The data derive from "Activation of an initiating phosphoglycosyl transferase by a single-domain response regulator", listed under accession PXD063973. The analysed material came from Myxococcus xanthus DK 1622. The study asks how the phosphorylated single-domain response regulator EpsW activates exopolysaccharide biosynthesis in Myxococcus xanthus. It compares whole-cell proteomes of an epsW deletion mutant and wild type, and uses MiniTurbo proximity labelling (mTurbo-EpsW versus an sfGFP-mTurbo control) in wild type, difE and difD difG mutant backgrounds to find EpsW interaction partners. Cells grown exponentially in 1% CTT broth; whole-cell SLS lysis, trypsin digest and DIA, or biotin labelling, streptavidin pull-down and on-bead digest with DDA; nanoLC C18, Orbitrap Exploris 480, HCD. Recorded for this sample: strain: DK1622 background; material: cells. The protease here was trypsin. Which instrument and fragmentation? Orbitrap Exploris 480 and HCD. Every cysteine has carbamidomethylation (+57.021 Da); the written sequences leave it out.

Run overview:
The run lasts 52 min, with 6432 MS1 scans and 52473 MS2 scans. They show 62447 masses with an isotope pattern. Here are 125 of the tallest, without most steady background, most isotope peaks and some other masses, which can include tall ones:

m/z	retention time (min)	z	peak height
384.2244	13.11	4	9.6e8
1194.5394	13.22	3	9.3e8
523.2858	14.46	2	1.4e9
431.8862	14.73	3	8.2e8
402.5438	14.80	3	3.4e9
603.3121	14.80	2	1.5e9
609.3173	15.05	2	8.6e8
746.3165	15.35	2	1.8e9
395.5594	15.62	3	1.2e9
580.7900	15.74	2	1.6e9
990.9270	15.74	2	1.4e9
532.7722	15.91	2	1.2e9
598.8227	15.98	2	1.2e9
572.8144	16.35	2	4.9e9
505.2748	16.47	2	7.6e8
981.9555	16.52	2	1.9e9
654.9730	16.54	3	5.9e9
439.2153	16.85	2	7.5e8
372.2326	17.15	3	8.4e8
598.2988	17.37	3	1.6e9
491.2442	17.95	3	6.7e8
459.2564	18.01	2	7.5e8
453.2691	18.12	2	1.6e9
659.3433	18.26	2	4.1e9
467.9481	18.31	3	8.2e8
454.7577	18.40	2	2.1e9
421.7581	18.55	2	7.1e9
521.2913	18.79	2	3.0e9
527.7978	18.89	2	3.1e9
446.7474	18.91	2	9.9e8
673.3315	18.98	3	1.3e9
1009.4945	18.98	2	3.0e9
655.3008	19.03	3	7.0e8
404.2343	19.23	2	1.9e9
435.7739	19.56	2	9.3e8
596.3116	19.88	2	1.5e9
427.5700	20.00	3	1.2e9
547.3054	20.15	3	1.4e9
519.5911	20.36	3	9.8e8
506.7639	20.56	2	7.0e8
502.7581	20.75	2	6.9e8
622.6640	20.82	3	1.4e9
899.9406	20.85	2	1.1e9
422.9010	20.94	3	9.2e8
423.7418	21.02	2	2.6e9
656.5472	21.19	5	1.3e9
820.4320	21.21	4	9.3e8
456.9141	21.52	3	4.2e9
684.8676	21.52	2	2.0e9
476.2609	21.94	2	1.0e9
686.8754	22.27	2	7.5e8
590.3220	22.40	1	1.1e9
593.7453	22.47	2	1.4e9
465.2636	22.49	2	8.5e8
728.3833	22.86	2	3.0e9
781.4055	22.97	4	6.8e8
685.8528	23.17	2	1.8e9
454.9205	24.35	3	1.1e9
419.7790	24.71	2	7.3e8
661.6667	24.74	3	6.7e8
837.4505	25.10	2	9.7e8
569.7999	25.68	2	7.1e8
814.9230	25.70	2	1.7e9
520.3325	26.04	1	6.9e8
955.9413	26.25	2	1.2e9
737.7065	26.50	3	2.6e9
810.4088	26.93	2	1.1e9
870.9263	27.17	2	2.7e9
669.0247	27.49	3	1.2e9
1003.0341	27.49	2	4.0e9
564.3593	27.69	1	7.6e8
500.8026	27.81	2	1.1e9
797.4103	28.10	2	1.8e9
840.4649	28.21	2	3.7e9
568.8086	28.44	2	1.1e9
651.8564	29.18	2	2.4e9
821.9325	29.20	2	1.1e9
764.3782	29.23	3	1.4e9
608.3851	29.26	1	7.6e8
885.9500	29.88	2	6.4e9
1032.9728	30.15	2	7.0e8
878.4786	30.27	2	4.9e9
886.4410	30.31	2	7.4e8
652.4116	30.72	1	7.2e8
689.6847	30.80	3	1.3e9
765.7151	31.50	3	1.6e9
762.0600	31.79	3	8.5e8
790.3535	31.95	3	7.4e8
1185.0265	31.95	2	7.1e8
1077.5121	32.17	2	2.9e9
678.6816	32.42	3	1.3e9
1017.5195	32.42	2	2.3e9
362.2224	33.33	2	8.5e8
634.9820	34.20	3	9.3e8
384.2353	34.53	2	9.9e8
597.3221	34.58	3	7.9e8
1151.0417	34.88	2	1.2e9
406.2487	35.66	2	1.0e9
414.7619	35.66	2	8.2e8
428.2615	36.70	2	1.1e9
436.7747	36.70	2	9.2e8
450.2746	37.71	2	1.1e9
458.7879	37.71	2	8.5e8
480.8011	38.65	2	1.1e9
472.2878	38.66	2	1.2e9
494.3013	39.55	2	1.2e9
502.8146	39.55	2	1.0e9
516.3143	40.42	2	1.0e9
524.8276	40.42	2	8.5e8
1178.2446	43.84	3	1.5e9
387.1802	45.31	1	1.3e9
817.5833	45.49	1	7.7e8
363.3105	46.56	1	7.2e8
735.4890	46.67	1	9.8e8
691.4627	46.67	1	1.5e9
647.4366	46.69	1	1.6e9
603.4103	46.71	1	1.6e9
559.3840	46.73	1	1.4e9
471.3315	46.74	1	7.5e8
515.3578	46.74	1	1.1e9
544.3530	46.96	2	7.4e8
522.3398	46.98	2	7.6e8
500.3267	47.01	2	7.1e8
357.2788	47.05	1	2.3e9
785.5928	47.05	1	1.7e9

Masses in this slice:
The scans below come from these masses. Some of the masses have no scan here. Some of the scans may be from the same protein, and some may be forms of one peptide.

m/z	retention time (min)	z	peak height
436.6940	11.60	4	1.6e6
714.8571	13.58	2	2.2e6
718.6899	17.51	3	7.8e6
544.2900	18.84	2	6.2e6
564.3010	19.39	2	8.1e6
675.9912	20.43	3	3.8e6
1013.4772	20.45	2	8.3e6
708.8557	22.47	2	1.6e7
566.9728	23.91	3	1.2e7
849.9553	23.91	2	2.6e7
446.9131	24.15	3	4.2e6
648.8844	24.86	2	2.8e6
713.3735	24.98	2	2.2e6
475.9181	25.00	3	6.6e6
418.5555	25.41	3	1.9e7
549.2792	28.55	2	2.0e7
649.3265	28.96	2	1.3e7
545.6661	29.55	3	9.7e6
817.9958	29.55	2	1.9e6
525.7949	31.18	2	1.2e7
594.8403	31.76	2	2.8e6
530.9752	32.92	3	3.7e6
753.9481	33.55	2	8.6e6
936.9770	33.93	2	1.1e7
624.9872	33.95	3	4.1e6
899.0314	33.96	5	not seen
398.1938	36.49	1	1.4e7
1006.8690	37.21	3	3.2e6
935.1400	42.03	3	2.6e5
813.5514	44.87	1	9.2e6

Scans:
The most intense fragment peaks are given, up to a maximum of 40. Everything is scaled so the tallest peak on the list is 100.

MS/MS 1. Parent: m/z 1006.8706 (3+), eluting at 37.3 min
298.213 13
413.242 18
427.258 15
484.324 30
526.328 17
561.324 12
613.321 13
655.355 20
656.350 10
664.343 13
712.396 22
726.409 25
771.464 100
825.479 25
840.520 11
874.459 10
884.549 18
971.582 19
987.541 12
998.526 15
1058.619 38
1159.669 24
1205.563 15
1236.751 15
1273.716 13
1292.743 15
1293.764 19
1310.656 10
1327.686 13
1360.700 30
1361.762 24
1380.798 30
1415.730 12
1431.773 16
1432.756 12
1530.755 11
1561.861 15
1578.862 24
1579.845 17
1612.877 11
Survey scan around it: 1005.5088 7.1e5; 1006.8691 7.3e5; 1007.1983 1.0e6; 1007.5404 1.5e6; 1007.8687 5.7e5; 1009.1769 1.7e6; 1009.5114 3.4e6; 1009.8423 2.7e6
Interpretation: IIAEVEAVTGDQTIFASNTSSIPITELAK
Probability correct: 0.99
What each peak is:
561.324  y5
771.464  y7 +PI
884.549  y8 +I
971.582  y9 +S
1058.619  y10 +S
1159.669  y11 +T
1273.716  y12 +N
1431.773  y14 +AS
1578.862  y15 +F
298.213  b3 +IIA
427.258  b4 +E
526.328  b5 +V
726.409  b7 +EA
825.479  b8 +V
1327.686  b13
1310.656  b13-NH3
413.242  int(IAEV)

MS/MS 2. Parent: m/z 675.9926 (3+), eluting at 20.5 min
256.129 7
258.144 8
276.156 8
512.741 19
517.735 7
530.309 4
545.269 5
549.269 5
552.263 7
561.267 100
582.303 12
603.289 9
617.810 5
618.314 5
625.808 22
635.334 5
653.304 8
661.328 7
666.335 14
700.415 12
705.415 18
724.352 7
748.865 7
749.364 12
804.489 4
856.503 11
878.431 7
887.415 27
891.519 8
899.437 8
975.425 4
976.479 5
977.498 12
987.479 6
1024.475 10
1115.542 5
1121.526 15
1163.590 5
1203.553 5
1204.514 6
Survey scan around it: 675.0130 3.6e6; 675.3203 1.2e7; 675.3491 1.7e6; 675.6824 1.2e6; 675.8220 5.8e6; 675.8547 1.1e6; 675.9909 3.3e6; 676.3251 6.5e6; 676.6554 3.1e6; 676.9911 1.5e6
Interpretation: YGEEGIDGNEASVGTTVTVK
Probability correct: 0.60
What each peak is:
705.415  y7
804.489  y8 +V
891.519  y9 +S
530.309  y5-NH3
Probably mixed in: DLPHYEATFEK/2 at m/z 675.32, with y2 276.156, y6 724.352, y7 887.415, y8 1024.475, y9 1121.526

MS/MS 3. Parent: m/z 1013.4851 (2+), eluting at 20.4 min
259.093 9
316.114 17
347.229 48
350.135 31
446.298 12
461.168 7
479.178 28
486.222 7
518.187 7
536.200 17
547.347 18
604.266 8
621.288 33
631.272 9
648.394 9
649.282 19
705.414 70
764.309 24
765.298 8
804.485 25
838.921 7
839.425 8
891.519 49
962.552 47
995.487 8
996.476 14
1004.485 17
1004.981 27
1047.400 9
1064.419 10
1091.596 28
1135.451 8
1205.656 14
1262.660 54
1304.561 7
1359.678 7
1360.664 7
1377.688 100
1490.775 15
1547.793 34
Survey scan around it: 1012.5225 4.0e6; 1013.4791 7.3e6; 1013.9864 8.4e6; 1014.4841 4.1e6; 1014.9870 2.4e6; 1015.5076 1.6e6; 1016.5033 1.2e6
Interpretation: YGEEGIDGNEASVGTTVTVK
Probability correct: 0.99
What each peak is:
347.229  y3 +TVK
446.298  y4 +V
547.347  y5 +T
648.394  y6 +T
705.414  y7 +G
804.485  y8 +V
891.519  y9 +S
962.552  y10 +A
1091.596  y11 +E
1262.660  y13 +GN
1377.688  y14 +D
1490.775  y15 +I
1547.793  y16 +G
838.921  y17^2+ +E
350.135  b3 +YGE
479.178  b4 +E
536.200  b5 +G
649.282  b6 +I
764.309  b7 +D
1064.419  b10 +GNE
1135.451  b11 +A
1359.678  y14-H2O
1360.664  y14-NH3
461.168  b4-H2O
518.187  b5-H2O
631.272  b6-H2O
1047.400  b10-NH3
621.288  a6
1004.485  precursor-H2O^2+
1004.981  precursor-NH3^2+
259.093  int(EE)
316.114  int(GEE)
839.425  y17^2+ iso1

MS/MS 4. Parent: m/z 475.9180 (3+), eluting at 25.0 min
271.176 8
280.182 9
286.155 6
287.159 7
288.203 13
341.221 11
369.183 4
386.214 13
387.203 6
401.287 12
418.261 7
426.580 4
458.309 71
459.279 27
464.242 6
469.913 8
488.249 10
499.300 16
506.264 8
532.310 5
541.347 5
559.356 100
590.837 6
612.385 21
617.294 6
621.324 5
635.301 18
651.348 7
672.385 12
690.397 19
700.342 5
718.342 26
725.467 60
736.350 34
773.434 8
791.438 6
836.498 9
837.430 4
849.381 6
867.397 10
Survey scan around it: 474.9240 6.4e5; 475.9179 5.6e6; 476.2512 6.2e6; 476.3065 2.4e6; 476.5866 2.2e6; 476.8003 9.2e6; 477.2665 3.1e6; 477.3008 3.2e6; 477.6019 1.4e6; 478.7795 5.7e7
Interpretation: KEFTETMTGLLR
Probability correct: 0.99
What each peak is:
288.203  y2 +LR
401.287  y3 +L
458.309  y4 +G
559.356  y5 +T
280.182  y5^2+
690.397  y6 +M
791.438  y7 +T
506.264  b4
635.301  b5 +E
736.350  b6 +T
867.397  b7 +M
271.176  y2-NH3
541.347  y5-H2O
672.385  y6-H2O
773.434  y7-H2O
387.203  b3-H2O
488.249  b4-H2O
617.294  b5-H2O
718.342  b6-H2O
849.381  b7-H2O
469.913  precursor-H2O^3+

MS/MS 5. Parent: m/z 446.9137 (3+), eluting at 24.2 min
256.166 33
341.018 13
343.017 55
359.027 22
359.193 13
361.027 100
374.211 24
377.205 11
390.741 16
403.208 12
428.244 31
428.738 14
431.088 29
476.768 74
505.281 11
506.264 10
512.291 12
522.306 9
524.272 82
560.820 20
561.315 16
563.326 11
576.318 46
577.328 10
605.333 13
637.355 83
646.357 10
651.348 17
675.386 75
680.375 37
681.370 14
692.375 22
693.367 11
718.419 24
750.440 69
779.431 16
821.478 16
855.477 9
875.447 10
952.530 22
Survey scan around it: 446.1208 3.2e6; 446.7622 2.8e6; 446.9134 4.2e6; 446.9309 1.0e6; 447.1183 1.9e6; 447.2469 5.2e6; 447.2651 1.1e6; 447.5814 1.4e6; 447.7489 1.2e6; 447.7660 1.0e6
Interpretation: FAPAPHLVEMVK
Probability correct: 0.99
What each peak is:
506.264  y4
605.333  y5 +V
718.419  y6 +L
855.477  y7 +H
428.244  y7^2+
952.530  y8 +P
476.768  y8^2+
512.291  y9^2+ +A
560.820  y10^2+ +P
374.211  y10^3+

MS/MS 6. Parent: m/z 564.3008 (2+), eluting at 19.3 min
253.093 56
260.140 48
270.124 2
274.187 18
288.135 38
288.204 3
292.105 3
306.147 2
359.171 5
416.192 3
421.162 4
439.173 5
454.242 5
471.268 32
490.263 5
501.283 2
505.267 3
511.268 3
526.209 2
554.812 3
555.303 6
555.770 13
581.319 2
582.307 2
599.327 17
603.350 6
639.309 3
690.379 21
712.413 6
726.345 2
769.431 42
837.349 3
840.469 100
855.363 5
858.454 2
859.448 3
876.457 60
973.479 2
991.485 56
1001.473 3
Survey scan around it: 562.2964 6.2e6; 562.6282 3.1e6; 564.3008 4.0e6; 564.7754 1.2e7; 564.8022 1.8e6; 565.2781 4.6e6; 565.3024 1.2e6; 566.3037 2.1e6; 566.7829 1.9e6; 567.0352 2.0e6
Interpretation: TWAGLQPAQR
Probability correct: 0.99
What each peak is:
471.268  y4
599.327  y5 +Q
712.413  y6 +L
769.431  y7 +G
840.469  y8 +A
288.135  b2 +TW
359.171  b3 +A
416.192  b4 +G
454.242  y4-NH3
505.267  y9-NH3^2+
270.124  b2-H2O
511.268  b5-H2O
260.140  a2
Probably mixed in: HDWSLSEVR/2 at m/z 564.77, with b2 253.093, y2 274.187, b3 439.173, y4 490.263, y5 603.350, y6 690.379, b7 855.363, y7 876.457, y8 991.485

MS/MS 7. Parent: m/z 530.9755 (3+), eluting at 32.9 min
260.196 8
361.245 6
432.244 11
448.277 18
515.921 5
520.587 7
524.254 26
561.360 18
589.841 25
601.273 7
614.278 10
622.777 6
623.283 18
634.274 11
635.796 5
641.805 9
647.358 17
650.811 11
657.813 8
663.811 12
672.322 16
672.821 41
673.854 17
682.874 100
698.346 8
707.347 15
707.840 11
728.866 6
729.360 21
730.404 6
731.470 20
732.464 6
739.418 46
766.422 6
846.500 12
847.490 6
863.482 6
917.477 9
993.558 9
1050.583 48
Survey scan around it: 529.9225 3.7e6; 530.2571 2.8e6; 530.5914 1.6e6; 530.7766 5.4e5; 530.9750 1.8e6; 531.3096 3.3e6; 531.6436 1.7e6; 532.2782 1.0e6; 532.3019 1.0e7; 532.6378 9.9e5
Interpretation: LLADKGFDGLLSTLK
Probability correct: 0.99
What each peak is:
260.196  y2 +LK
361.245  y3 +T
448.277  y4 +S
561.360  y5 +L
731.470  y7 +GL
846.500  y8 +D
993.558  y9 +F
1050.583  y10 +G
589.841  y11^2+ +K
647.358  y12^2+ +D
682.874  y13^2+ +A
739.418  y14^2+ +L
917.477  b9
730.404  y14-H2O^2+

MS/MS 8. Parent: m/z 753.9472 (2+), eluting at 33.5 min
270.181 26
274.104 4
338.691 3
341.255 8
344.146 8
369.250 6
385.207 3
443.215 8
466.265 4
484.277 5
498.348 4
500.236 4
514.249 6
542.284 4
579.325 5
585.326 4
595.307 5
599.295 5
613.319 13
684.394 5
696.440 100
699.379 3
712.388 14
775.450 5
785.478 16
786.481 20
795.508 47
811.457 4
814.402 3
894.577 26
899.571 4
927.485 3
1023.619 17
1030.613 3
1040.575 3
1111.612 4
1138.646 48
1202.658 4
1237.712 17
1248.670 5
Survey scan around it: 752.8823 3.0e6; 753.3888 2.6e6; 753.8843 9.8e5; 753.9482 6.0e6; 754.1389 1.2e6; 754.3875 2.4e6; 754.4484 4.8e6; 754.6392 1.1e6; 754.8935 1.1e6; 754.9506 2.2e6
Interpretation: LGVVDEVVPTPILR
Probability correct: 0.99
What each peak is:
696.440  y6
795.508  y7 +V
894.577  y8 +V
1023.619  y9 +E
1138.646  y10 +D
1237.712  y11 +V
270.181  b3 +LGV
369.250  b4 +V
484.277  b5 +D
613.319  b6 +E
712.388  b7 +V
811.457  b8 +V
466.265  b5-H2O
595.307  b6-H2O
341.255  a4
585.326  a6
684.394  a7
344.146  int(VDE)
443.215  int(VVDE)
Probably mixed in: GIHVATPVFDGAQETEIHALLDEGQLPR/4 at m/z 754.14, with b6 579.325, y6 699.379, b8 775.450, y7 814.402, y8 927.485, y9 1040.575, y10 1111.612, y11 1248.670

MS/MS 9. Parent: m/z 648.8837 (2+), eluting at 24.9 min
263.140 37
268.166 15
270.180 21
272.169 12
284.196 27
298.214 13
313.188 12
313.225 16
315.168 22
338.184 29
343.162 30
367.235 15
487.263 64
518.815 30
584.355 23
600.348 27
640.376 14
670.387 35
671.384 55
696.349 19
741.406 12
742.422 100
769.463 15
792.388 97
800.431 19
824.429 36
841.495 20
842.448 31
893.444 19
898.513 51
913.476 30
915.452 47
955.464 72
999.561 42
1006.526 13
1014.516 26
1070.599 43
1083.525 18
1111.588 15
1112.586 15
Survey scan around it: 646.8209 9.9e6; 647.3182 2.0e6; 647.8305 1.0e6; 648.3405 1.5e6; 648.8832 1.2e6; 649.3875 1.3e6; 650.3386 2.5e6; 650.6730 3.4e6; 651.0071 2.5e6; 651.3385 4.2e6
Interpretation: LLATGVAALPGSAR
Probability correct: 0.99
What each peak is:
487.263  y5
600.348  y6 +L
671.384  y7 +A
742.422  y8 +A
841.495  y9 +V
898.513  y10 +G
999.561  y11 +T
1070.599  y12 +A
298.214  b3 +LLA
640.376  precursor-NH3^2+
268.166  int(LPG)

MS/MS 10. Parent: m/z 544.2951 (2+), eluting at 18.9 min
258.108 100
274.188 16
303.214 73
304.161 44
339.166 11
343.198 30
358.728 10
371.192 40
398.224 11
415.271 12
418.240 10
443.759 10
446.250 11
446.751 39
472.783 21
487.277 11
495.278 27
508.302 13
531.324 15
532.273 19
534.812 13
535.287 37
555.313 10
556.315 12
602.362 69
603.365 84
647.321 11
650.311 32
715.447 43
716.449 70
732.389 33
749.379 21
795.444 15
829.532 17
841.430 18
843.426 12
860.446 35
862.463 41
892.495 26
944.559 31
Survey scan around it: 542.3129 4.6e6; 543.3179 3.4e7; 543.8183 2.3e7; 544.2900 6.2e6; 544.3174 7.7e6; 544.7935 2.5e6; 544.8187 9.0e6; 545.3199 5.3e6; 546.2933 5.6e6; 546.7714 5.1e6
Interpretation: QVQSILDER
Probability correct: 0.90
What each peak is:
304.161  y2 +ER
532.273  y4 +LD
732.389  y6 +SI
860.446  y7 +Q
843.426  y7-NH3
339.166  b3-NH3
535.287  precursor-H2O^2+
Probably mixed in: AADLIALDKR/2 at m/z 543.32, with b3 258.108, y2 303.214, b4 371.192, y3 418.240, y4 531.324, b6 555.313, y5 602.362, y6 715.447

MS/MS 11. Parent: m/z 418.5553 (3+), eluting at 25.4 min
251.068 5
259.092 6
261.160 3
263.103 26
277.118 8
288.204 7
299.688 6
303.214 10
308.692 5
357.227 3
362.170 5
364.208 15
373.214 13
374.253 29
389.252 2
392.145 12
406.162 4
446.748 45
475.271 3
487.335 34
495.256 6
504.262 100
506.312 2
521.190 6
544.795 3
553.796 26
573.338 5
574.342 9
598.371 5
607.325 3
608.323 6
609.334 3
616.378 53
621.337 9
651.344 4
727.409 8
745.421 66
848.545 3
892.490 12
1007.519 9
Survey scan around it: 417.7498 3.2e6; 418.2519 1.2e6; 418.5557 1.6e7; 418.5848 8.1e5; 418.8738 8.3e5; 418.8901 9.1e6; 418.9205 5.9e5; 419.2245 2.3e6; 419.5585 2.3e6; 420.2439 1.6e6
Interpretation: FVDFEELAKR
Probability correct: 0.99
What each peak is:
303.214  y2 +KR
374.253  y3 +A
487.335  y4 +L
616.378  y5 +E
308.692  y5^2+
745.421  y6 +E
373.214  y6^2+
892.490  y7 +F
446.748  y7^2+
1007.519  y8 +D
504.262  y8^2+
553.796  y9^2+ +V
362.170  b3 +FVD
357.227  y3-NH3
598.371  y5-H2O
299.688  y5-H2O^2+
727.409  y6-H2O
364.208  y6-H2O^2+
495.256  y8-H2O^2+
544.795  y9-H2O^2+
259.092  int(EE)
263.103  int(DF)
277.118  int(FE)
392.145  int(DFE)
406.162  int(FEE)
521.190  int(DFEE)

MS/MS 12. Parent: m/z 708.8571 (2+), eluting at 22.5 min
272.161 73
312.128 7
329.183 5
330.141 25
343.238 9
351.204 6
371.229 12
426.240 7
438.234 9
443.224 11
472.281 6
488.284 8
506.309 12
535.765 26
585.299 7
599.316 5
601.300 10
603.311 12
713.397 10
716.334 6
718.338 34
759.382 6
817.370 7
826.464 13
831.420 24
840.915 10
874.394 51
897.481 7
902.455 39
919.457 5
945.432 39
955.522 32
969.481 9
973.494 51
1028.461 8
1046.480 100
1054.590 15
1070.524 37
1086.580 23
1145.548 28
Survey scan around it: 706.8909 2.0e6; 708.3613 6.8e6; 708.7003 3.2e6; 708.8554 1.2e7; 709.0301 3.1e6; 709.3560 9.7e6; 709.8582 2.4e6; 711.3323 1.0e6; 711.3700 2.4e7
Interpretation: SALVTAGTDYSGFK
Probability correct: 0.99
What each peak is:
351.204  y3 +GFK
438.234  y4 +S
601.300  y5 +Y
817.370  y7 +TD
874.394  y8 +G
945.432  y9 +A
1046.480  y10 +T
1145.548  y11 +V
272.161  b3 +SAL
371.229  b4 +V
472.281  b5 +T
1028.461  y10-H2O
329.183  int(VTAG)
Probably mixed in: ARVESVALEVPAGGQVEDAAR/3 at m/z 708.71, with b7 713.397, b9 955.522, b10 1054.590, y11 1070.524

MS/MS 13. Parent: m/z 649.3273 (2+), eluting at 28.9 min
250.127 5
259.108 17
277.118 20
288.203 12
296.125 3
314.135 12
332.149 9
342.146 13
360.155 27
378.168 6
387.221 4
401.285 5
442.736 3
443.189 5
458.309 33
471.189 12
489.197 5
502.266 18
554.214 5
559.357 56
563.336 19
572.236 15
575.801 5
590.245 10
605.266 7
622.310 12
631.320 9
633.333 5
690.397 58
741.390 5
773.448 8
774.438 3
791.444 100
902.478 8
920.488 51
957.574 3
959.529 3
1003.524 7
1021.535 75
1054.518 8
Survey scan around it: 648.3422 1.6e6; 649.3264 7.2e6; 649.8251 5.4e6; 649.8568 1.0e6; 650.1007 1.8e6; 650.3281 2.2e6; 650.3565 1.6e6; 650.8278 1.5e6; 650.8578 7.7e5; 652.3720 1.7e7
Against scan 4, the neutral mass is about 128.09 Da lighter. Recurring here: that scan's y2, y3, y4, y5, y6 and y7. Shifted by that mass: scan 4's b4 to 378.168 (b3 here).
Interpretation: EFTETMTGLLR
Probability correct: 0.99
What each peak is:
288.203  y2 +LR
401.285  y3 +L
458.309  y4 +G
559.357  y5 +T
690.397  y6 +M
791.444  y7 +T
920.488  y8 +E
1021.535  y9 +T
277.118  b2 +EF
378.168  b3 +T
387.221  y7-H2O^2+
902.478  y8-H2O
1003.524  y9-H2O
502.266  y9-H2O^2+
575.801  y10-H2O^2+
259.108  b2-H2O
360.155  b3-H2O
489.197  b4-H2O
590.245  b5-H2O

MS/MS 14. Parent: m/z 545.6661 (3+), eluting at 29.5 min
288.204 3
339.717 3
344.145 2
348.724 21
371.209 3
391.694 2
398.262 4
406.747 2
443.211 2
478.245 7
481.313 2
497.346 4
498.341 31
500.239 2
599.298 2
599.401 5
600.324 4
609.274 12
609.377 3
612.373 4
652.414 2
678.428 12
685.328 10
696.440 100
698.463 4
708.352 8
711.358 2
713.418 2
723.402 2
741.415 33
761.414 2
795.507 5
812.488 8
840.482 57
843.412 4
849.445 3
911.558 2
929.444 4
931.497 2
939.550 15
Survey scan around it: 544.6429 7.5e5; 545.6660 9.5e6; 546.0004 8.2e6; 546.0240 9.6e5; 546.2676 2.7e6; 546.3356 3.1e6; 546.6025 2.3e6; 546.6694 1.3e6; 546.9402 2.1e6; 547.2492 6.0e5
Compared with scan 8, this peptide measures about 128.10 Da heavier. The peaks in common include scan 8's y6 and y7. Shifted by that mass: scan 8's b4 to 497.346 (b5 here), b5 to 612.373 (b6 here), b6 to 741.415 (b7 here), b7 to 840.482 (b8 here), b8 to 939.550 (b9 here).
Interpretation: KLGVVDEVVPTPILR
Probability correct: 0.99
What each peak is:
288.204  y2 +LR
498.341  y4 +PI
696.440  y6 +PT
348.724  y6^2+
795.507  y7 +V
398.262  y7^2+
497.346  b5
612.373  b6 +D
741.415  b7 +E
371.209  b7^2+
840.482  b8 +V
939.550  b9 +V
481.313  y4-NH3
678.428  y6-H2O
339.717  y6-H2O^2+
723.402  b7-H2O
713.418  a7
812.488  a8
911.558  a9
344.145  int(VDE)
443.211  int(VVDE)

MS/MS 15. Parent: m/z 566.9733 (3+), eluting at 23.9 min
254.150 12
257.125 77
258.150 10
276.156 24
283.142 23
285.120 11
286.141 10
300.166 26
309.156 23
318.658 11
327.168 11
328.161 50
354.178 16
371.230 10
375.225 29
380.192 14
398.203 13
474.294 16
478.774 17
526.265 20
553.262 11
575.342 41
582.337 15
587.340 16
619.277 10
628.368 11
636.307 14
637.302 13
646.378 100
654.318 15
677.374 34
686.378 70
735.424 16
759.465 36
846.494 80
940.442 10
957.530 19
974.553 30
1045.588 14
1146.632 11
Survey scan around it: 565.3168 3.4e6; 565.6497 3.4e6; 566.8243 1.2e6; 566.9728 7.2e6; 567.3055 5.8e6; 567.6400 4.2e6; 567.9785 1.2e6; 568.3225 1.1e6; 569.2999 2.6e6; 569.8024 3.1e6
Interpretation: AANAPGATAQSLATVVEK
Probability correct: 0.99
What each peak is:
276.156  y2 +EK
375.225  y3 +V
474.294  y4 +V
575.342  y5 +T
646.378  y6 +A
759.465  y7 +L
846.494  y8 +S
974.553  y9 +Q
1045.588  y10 +A
1146.632  y11 +T
686.378  y14^2+ +PGA
257.125  b3 +AAN
328.161  b4 +A
654.318  b8
940.442  b11 +AQS
628.368  y6-H2O
371.230  y7-H2O^2+
957.530  y9-NH3
478.774  y9-H2O^2+
677.374  y14-H2O^2+
636.307  b8-H2O
637.302  b8-NH3
300.166  a4
283.142  int(NAP)
327.168  int(PGAT)
354.178  int(ANAP)
398.203  int(PGATA)
526.265  int(PGATAQ)

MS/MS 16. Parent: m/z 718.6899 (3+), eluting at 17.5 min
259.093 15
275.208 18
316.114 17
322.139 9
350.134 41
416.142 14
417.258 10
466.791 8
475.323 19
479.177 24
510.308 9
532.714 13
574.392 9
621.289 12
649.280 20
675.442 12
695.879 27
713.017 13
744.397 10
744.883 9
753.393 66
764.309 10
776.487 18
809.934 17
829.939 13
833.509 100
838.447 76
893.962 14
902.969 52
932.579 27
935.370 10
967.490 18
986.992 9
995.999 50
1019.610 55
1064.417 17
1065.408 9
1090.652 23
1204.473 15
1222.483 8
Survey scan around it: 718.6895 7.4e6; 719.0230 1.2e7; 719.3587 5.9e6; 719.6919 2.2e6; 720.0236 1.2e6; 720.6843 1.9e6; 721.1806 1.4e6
Compared with scan 3, the neutral mass is about 128.09 Da heavier. Recurring here: scan 3's b3, b4, b6, b7 and b10. Moved by the same mass: that scan's y3 to 475.323 (y4 here), y4 to 574.392 (y5 here), y5 to 675.442 (y6 here), y6 to 776.487 (y7 here), y7 to 833.509 (y8 here).
Interpretation: YGEEGIDGNEASVGTTVTVKK
Probability correct: 0.99
What each peak is:
275.208  y2 +KK
475.323  y4 +TV
574.392  y5 +V
675.442  y6 +T
776.487  y7 +T
833.509  y8 +G
417.258  y8^2+
932.579  y9 +V
466.791  y9^2+
1019.610  y10 +S
510.308  y10^2+
1090.652  y11 +A
695.879  y14^2+ +GNE
753.393  y15^2+ +D
809.934  y16^2+ +I
838.447  y17^2+ +G
902.969  y18^2+ +E
967.490  y19^2+ +E
995.999  y20^2+ +G
350.134  b3 +YGE
479.177  b4 +E
649.280  b6 +GI
764.309  b7 +D
935.370  b9 +GN
1064.417  b10 +E
1222.483  b12 +AS
744.883  y15-NH3^2+
829.939  y17-NH3^2+
893.962  y18-H2O^2+
986.992  y20-H2O^2+
1204.473  b12-H2O
322.139  a3
621.289  a6
713.017  precursor-NH3^3+
259.093  int(EE)
316.114  int(GEE)
416.142  int(DGNE)

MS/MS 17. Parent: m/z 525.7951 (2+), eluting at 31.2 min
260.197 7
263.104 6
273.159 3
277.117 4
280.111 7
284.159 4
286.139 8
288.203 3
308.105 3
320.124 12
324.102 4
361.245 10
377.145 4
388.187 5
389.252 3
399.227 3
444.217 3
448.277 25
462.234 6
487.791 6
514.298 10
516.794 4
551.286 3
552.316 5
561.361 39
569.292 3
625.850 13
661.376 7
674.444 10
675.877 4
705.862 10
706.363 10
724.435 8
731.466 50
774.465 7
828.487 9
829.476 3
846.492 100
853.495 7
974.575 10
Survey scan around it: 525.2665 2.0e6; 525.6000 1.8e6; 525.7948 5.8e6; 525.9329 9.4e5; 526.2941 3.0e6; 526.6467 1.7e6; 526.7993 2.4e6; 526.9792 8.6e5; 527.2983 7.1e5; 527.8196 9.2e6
Compared with scan 7, the neutral mass is about 540.33 Da lighter. Recurring here: scan 7's y2, y3, y4, y5, y7 and y8. Moved by the same mass: scan 7's b9 to 377.145 (b4 here).
Interpretation: GFDGLLSTLK
Probability correct: 0.99
What each peak is:
260.197  y2 +LK
361.245  y3 +T
448.277  y4 +S
561.361  y5 +L
674.444  y6 +L
731.466  y7 +G
846.492  y8 +D
320.124  b3 +GFD
377.145  b4 +G
828.487  y8-H2O
516.794  precursor-H2O^2+
263.104  int(FD)
286.139  int(DGL)
399.227  int(DGLL)

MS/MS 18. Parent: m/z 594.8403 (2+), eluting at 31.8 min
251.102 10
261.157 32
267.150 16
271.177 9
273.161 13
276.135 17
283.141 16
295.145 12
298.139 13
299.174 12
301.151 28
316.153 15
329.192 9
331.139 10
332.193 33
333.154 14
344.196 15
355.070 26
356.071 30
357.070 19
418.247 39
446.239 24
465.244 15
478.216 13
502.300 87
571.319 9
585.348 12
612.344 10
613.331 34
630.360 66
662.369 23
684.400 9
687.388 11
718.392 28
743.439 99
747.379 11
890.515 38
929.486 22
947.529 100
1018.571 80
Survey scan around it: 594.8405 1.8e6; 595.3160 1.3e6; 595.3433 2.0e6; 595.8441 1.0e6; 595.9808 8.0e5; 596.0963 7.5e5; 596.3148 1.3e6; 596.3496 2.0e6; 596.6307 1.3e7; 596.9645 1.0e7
Interpretation: GLAGFIQGLANK
Probability correct: 0.99
What each peak is:
261.157  y2 +NK
332.193  y3 +A
502.300  y5 +GL
630.360  y6 +Q
743.439  y7 +I
890.515  y8 +F
947.529  y9 +G
1018.571  y10 +A
299.174  b4
446.239  b5 +F
687.388  b7 +IQ
613.331  y6-NH3
271.177  a4
418.247  a5
276.135  int(AGF)

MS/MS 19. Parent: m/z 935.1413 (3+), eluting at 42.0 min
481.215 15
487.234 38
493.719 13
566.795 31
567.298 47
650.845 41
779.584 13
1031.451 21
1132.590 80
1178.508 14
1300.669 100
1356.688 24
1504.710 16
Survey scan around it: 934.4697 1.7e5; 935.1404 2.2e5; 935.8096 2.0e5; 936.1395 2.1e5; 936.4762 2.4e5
Interpretation: ILVPDASMLGTEEFPAPASMVWAGVSK
Probability correct: 0.60
What each peak is:
1132.590  y11
566.795  y11^2+
1300.669  y13 +PA
650.845  y13^2+
1356.688  b13

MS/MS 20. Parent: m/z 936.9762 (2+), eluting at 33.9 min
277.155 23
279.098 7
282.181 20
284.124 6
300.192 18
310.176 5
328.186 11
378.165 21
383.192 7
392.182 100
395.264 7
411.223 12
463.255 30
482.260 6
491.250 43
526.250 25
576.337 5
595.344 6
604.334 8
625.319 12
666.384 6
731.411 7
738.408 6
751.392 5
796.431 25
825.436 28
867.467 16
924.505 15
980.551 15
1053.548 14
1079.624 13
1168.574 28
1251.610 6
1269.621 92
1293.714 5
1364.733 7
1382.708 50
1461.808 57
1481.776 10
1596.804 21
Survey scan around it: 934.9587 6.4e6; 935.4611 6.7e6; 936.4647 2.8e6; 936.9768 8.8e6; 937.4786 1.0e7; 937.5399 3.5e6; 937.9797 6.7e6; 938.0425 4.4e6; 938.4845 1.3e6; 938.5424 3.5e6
Interpretation: IYDVITDEVSLVDTYK
Probability correct: 0.99
What each peak is:
310.176  y2 +YK
411.223  y3 +T
526.250  y4 +D
625.319  y5 +V
738.408  y6 +L
825.436  y7 +S
924.505  y8 +V
1053.548  y9 +E
1168.574  y10 +D
1269.621  y11 +T
1382.708  y12 +I
1481.776  y13 +V
1596.804  y14 +D
277.155  b2 +IY
392.182  b3 +D
491.250  b4 +V
604.334  b5 +I
1251.610  y11-H2O
463.255  a4
576.337  a5
279.098  int(YD)
328.186  int(DVI)
378.165  int(YDV)
Probably mixed in: LVSIPADVVLAPQVEAPR/2 at m/z 937.54, with b3 300.192, y7 796.431, y8 867.467, y9 980.551, y10 1079.624, y12 1293.714, y14 1461.808

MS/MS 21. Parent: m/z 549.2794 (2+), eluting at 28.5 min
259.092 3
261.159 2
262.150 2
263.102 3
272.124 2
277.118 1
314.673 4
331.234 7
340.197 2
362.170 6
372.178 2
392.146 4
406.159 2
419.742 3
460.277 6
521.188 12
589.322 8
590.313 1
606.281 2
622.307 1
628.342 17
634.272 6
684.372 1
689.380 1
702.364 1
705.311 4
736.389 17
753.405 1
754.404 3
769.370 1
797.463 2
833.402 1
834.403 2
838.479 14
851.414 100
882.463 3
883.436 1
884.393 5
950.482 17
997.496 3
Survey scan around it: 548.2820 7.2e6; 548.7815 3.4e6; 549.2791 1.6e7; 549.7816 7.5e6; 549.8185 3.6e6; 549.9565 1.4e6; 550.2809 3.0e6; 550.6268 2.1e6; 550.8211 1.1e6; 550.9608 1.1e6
Relative to scan 11, the neutral mass is about 156.10 Da lighter. Recurring here: that scan's b3. Moved by the same mass: that scan's y4 to 331.234 (y3 here), y5 to 460.277 (y4 here), y6 to 589.322 (y5 here), y7 to 736.389 (y6 here), y8 to 851.414 (y7 here).
Interpretation: FVDFEELAK
Probability correct: 0.99
What each peak is:
331.234  y3 +LAK
460.277  y4 +E
589.322  y5 +E
736.389  y6 +F
851.414  y7 +D
950.482  y8 +V
362.170  b3 +FVD
833.402  y7-H2O
259.092  int(EE)
263.102  int(DF)
277.118  int(FE)
372.178  int(EEL)
392.146  int(DFE)
406.159  int(FEE)
521.188  int(DFEE)

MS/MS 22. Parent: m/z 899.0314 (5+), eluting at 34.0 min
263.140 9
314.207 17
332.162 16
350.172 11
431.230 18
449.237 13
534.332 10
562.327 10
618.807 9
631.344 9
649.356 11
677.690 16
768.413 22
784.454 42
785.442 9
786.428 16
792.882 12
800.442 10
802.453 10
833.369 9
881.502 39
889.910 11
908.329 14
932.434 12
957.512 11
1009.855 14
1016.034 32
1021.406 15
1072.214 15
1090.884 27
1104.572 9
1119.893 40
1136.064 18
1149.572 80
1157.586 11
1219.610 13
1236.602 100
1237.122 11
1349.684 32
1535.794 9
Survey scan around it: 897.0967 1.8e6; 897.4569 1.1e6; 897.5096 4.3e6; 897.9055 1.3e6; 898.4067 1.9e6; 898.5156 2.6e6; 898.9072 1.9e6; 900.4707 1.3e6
Interpretation: not identified

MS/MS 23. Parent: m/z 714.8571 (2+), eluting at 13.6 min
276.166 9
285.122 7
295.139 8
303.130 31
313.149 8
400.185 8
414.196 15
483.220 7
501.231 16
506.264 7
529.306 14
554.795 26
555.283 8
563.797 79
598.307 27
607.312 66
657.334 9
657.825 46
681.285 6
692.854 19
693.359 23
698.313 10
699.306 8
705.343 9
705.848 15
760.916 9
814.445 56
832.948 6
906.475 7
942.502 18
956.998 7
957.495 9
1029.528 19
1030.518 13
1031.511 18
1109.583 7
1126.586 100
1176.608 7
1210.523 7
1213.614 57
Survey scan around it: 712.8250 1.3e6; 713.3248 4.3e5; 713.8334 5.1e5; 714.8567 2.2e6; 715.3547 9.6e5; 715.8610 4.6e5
Interpretation: SQSPSQTPSPSGLR
Probability correct: 0.90
What each peak is:
529.306  y5
814.445  y8 +TPS
942.502  y9 +Q
1029.528  y10 +S
1126.586  y11 +P
563.797  y11^2+
1213.614  y12 +S
607.312  y12^2+
303.130  b3 +SQS
400.185  b4 +P
506.264  y10-H2O^2+
554.795  y11-H2O^2+
555.283  y11-NH3^2+
598.307  y12-H2O^2+
285.122  b3-H2O
698.313  b7-H2O
705.848  precursor-H2O^2+
295.139  int(QSP-H2O)
313.149  int(QSP)
414.196  int(PSQT)

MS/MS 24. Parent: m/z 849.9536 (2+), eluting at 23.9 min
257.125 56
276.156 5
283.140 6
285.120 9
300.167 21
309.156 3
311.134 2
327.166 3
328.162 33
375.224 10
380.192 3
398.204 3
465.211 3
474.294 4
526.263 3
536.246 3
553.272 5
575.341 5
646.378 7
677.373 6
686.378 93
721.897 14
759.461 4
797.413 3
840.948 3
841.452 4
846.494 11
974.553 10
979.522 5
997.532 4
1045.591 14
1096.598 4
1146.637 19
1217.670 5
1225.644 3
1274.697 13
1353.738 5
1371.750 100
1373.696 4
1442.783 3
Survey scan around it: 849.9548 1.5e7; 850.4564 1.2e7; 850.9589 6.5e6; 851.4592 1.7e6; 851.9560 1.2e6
The same neutral mass as scan 15, at another charge and at about the same time. Recurring here: scan 15's y5, y6, y7, y8, y9, y10, y11 and y14^2+.
Interpretation: AANAPGATAQSLATVVEK
Probability correct: 0.99
What each peak is:
276.156  y2 +EK
375.224  y3 +V
474.294  y4 +V
575.341  y5 +T
646.378  y6 +A
759.461  y7 +L
846.494  y8 +S
974.553  y9 +Q
1045.591  y10 +A
1146.637  y11 +T
1217.670  y12 +A
1274.697  y13 +G
1371.750  y14 +P
686.378  y14^2+
1442.783  y15 +A
721.897  y15^2+
257.125  b3 +AAN
328.162  b4 +A
553.272  b7 +PGA
1353.738  y14-H2O
677.373  y14-H2O^2+
311.134  b4-NH3
465.211  b6-NH3
536.246  b7-NH3
300.167  a4
840.948  precursor-H2O^2+
283.140  int(NAP)
327.166  int(PGAT)
398.204  int(PGATA)
526.263  int(PGATAQ)
841.452  precursor-H2O^2+ iso1

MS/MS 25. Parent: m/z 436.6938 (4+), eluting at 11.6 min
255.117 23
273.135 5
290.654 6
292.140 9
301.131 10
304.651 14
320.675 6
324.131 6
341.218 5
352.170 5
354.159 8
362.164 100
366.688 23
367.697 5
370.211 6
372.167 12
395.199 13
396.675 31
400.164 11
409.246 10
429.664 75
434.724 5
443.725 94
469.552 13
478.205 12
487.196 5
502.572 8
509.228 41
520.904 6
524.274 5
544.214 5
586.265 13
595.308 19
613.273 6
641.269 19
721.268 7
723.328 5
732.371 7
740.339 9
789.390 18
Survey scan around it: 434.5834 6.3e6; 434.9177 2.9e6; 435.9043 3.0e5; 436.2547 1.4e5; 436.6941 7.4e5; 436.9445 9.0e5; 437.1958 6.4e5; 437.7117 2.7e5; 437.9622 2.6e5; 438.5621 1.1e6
Interpretation: no reliable match

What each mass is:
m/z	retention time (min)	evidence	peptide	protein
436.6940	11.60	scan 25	unassigned	-
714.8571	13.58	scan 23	SQSPSQTPSPSGLR	Oligopeptide transporter, OPT family (Q1D9P8)
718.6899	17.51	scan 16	YGEEGIDGNEASVGTTVTVKK	Organic solvent ABC transporter (Q1D5Z6)
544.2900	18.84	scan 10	QVQSILDER	fadJ
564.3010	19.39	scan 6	TWAGLQPAQR	Organic solvent ABC transporter (Q1D5Z6)
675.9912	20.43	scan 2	YGEEGIDGNEASVGTTVTVK (uncertain)	Organic solvent ABC transporter (Q1D5Z6), if the peptide is right
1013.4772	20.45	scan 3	YGEEGIDGNEASVGTTVTVK	Organic solvent ABC transporter (Q1D5Z6)
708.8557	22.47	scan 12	SALVTAGTDYSGFK	fadJ
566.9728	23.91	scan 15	AANAPGATAQSLATVVEK	Organic solvent ABC transporter (Q1D5Z6)
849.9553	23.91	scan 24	AANAPGATAQSLATVVEK	Organic solvent ABC transporter (Q1D5Z6)
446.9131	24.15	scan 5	FAPAPHLVEMVK	fadJ
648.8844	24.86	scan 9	LLATGVAALPGSAR	Oligopeptide transporter, OPT family (Q1D9P8)
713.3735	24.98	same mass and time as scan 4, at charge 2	KEFTETMTGLLR	Organic solvent ABC transporter (Q1D5Z6)
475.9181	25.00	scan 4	KEFTETMTGLLR	Organic solvent ABC transporter (Q1D5Z6)
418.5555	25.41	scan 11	FVDFEELAKR	Organic solvent ABC transporter (Q1D5Z6)
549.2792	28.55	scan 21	FVDFEELAK	Organic solvent ABC transporter (Q1D5Z6)
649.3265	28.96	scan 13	EFTETMTGLLR	Organic solvent ABC transporter (Q1D5Z6)
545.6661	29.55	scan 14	KLGVVDEVVPTPILR	fadJ
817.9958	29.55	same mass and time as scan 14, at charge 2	KLGVVDEVVPTPILR	fadJ
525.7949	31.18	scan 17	GFDGLLSTLK	Organic solvent ABC transporter (Q1D5Z6)
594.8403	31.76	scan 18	GLAGFIQGLANK	fadJ
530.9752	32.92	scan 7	LLADKGFDGLLSTLK	Organic solvent ABC transporter (Q1D5Z6)
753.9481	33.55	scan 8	LGVVDEVVPTPILR	fadJ
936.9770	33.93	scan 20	IYDVITDEVSLVDTYK	Organic solvent ABC transporter (Q1D5Z6)
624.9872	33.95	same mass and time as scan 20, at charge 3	IYDVITDEVSLVDTYK	Organic solvent ABC transporter (Q1D5Z6)
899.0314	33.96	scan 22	unassigned	-
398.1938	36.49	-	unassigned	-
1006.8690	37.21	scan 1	IIAEVEAVTGDQTIFASNTSSIPITELAK	fadJ
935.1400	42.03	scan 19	ILVPDASMLGTEEFPAPASMVWAGVSK (uncertain)	Oligopeptide transporter, OPT family (Q1D9P8), if the peptide is right
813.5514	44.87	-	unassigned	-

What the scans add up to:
- Scans 1, 5, 8, 10, 12, 14 and 18: 7 peptides of enoyl-CoA hydratase (fadJ, Q1D1F2). These scans cover residues 187-201, 237-248, 392-400, 415-428, 447-475 and 727-738 of its 746 residues.
- Scans 3, 4, 6, 7, 11, 13, 15, 16, 17, 20, 21 and 24: 11 peptides of Organic solvent ABC transporter (MXAN_3745, Q1D5Z6). These scans cover residues 31-58, 64-85, 102-122, 142-157 and 163-177 of its 201 residues. Scan 2 may belong here too.
- Scans 9 and 23: 2 peptides of Oligopeptide transporter, OPT family (MXAN_2405, Q1D9P8). These scans cover residues 2-15 and 519-532 of its 631 residues. Scan 19 may belong here too.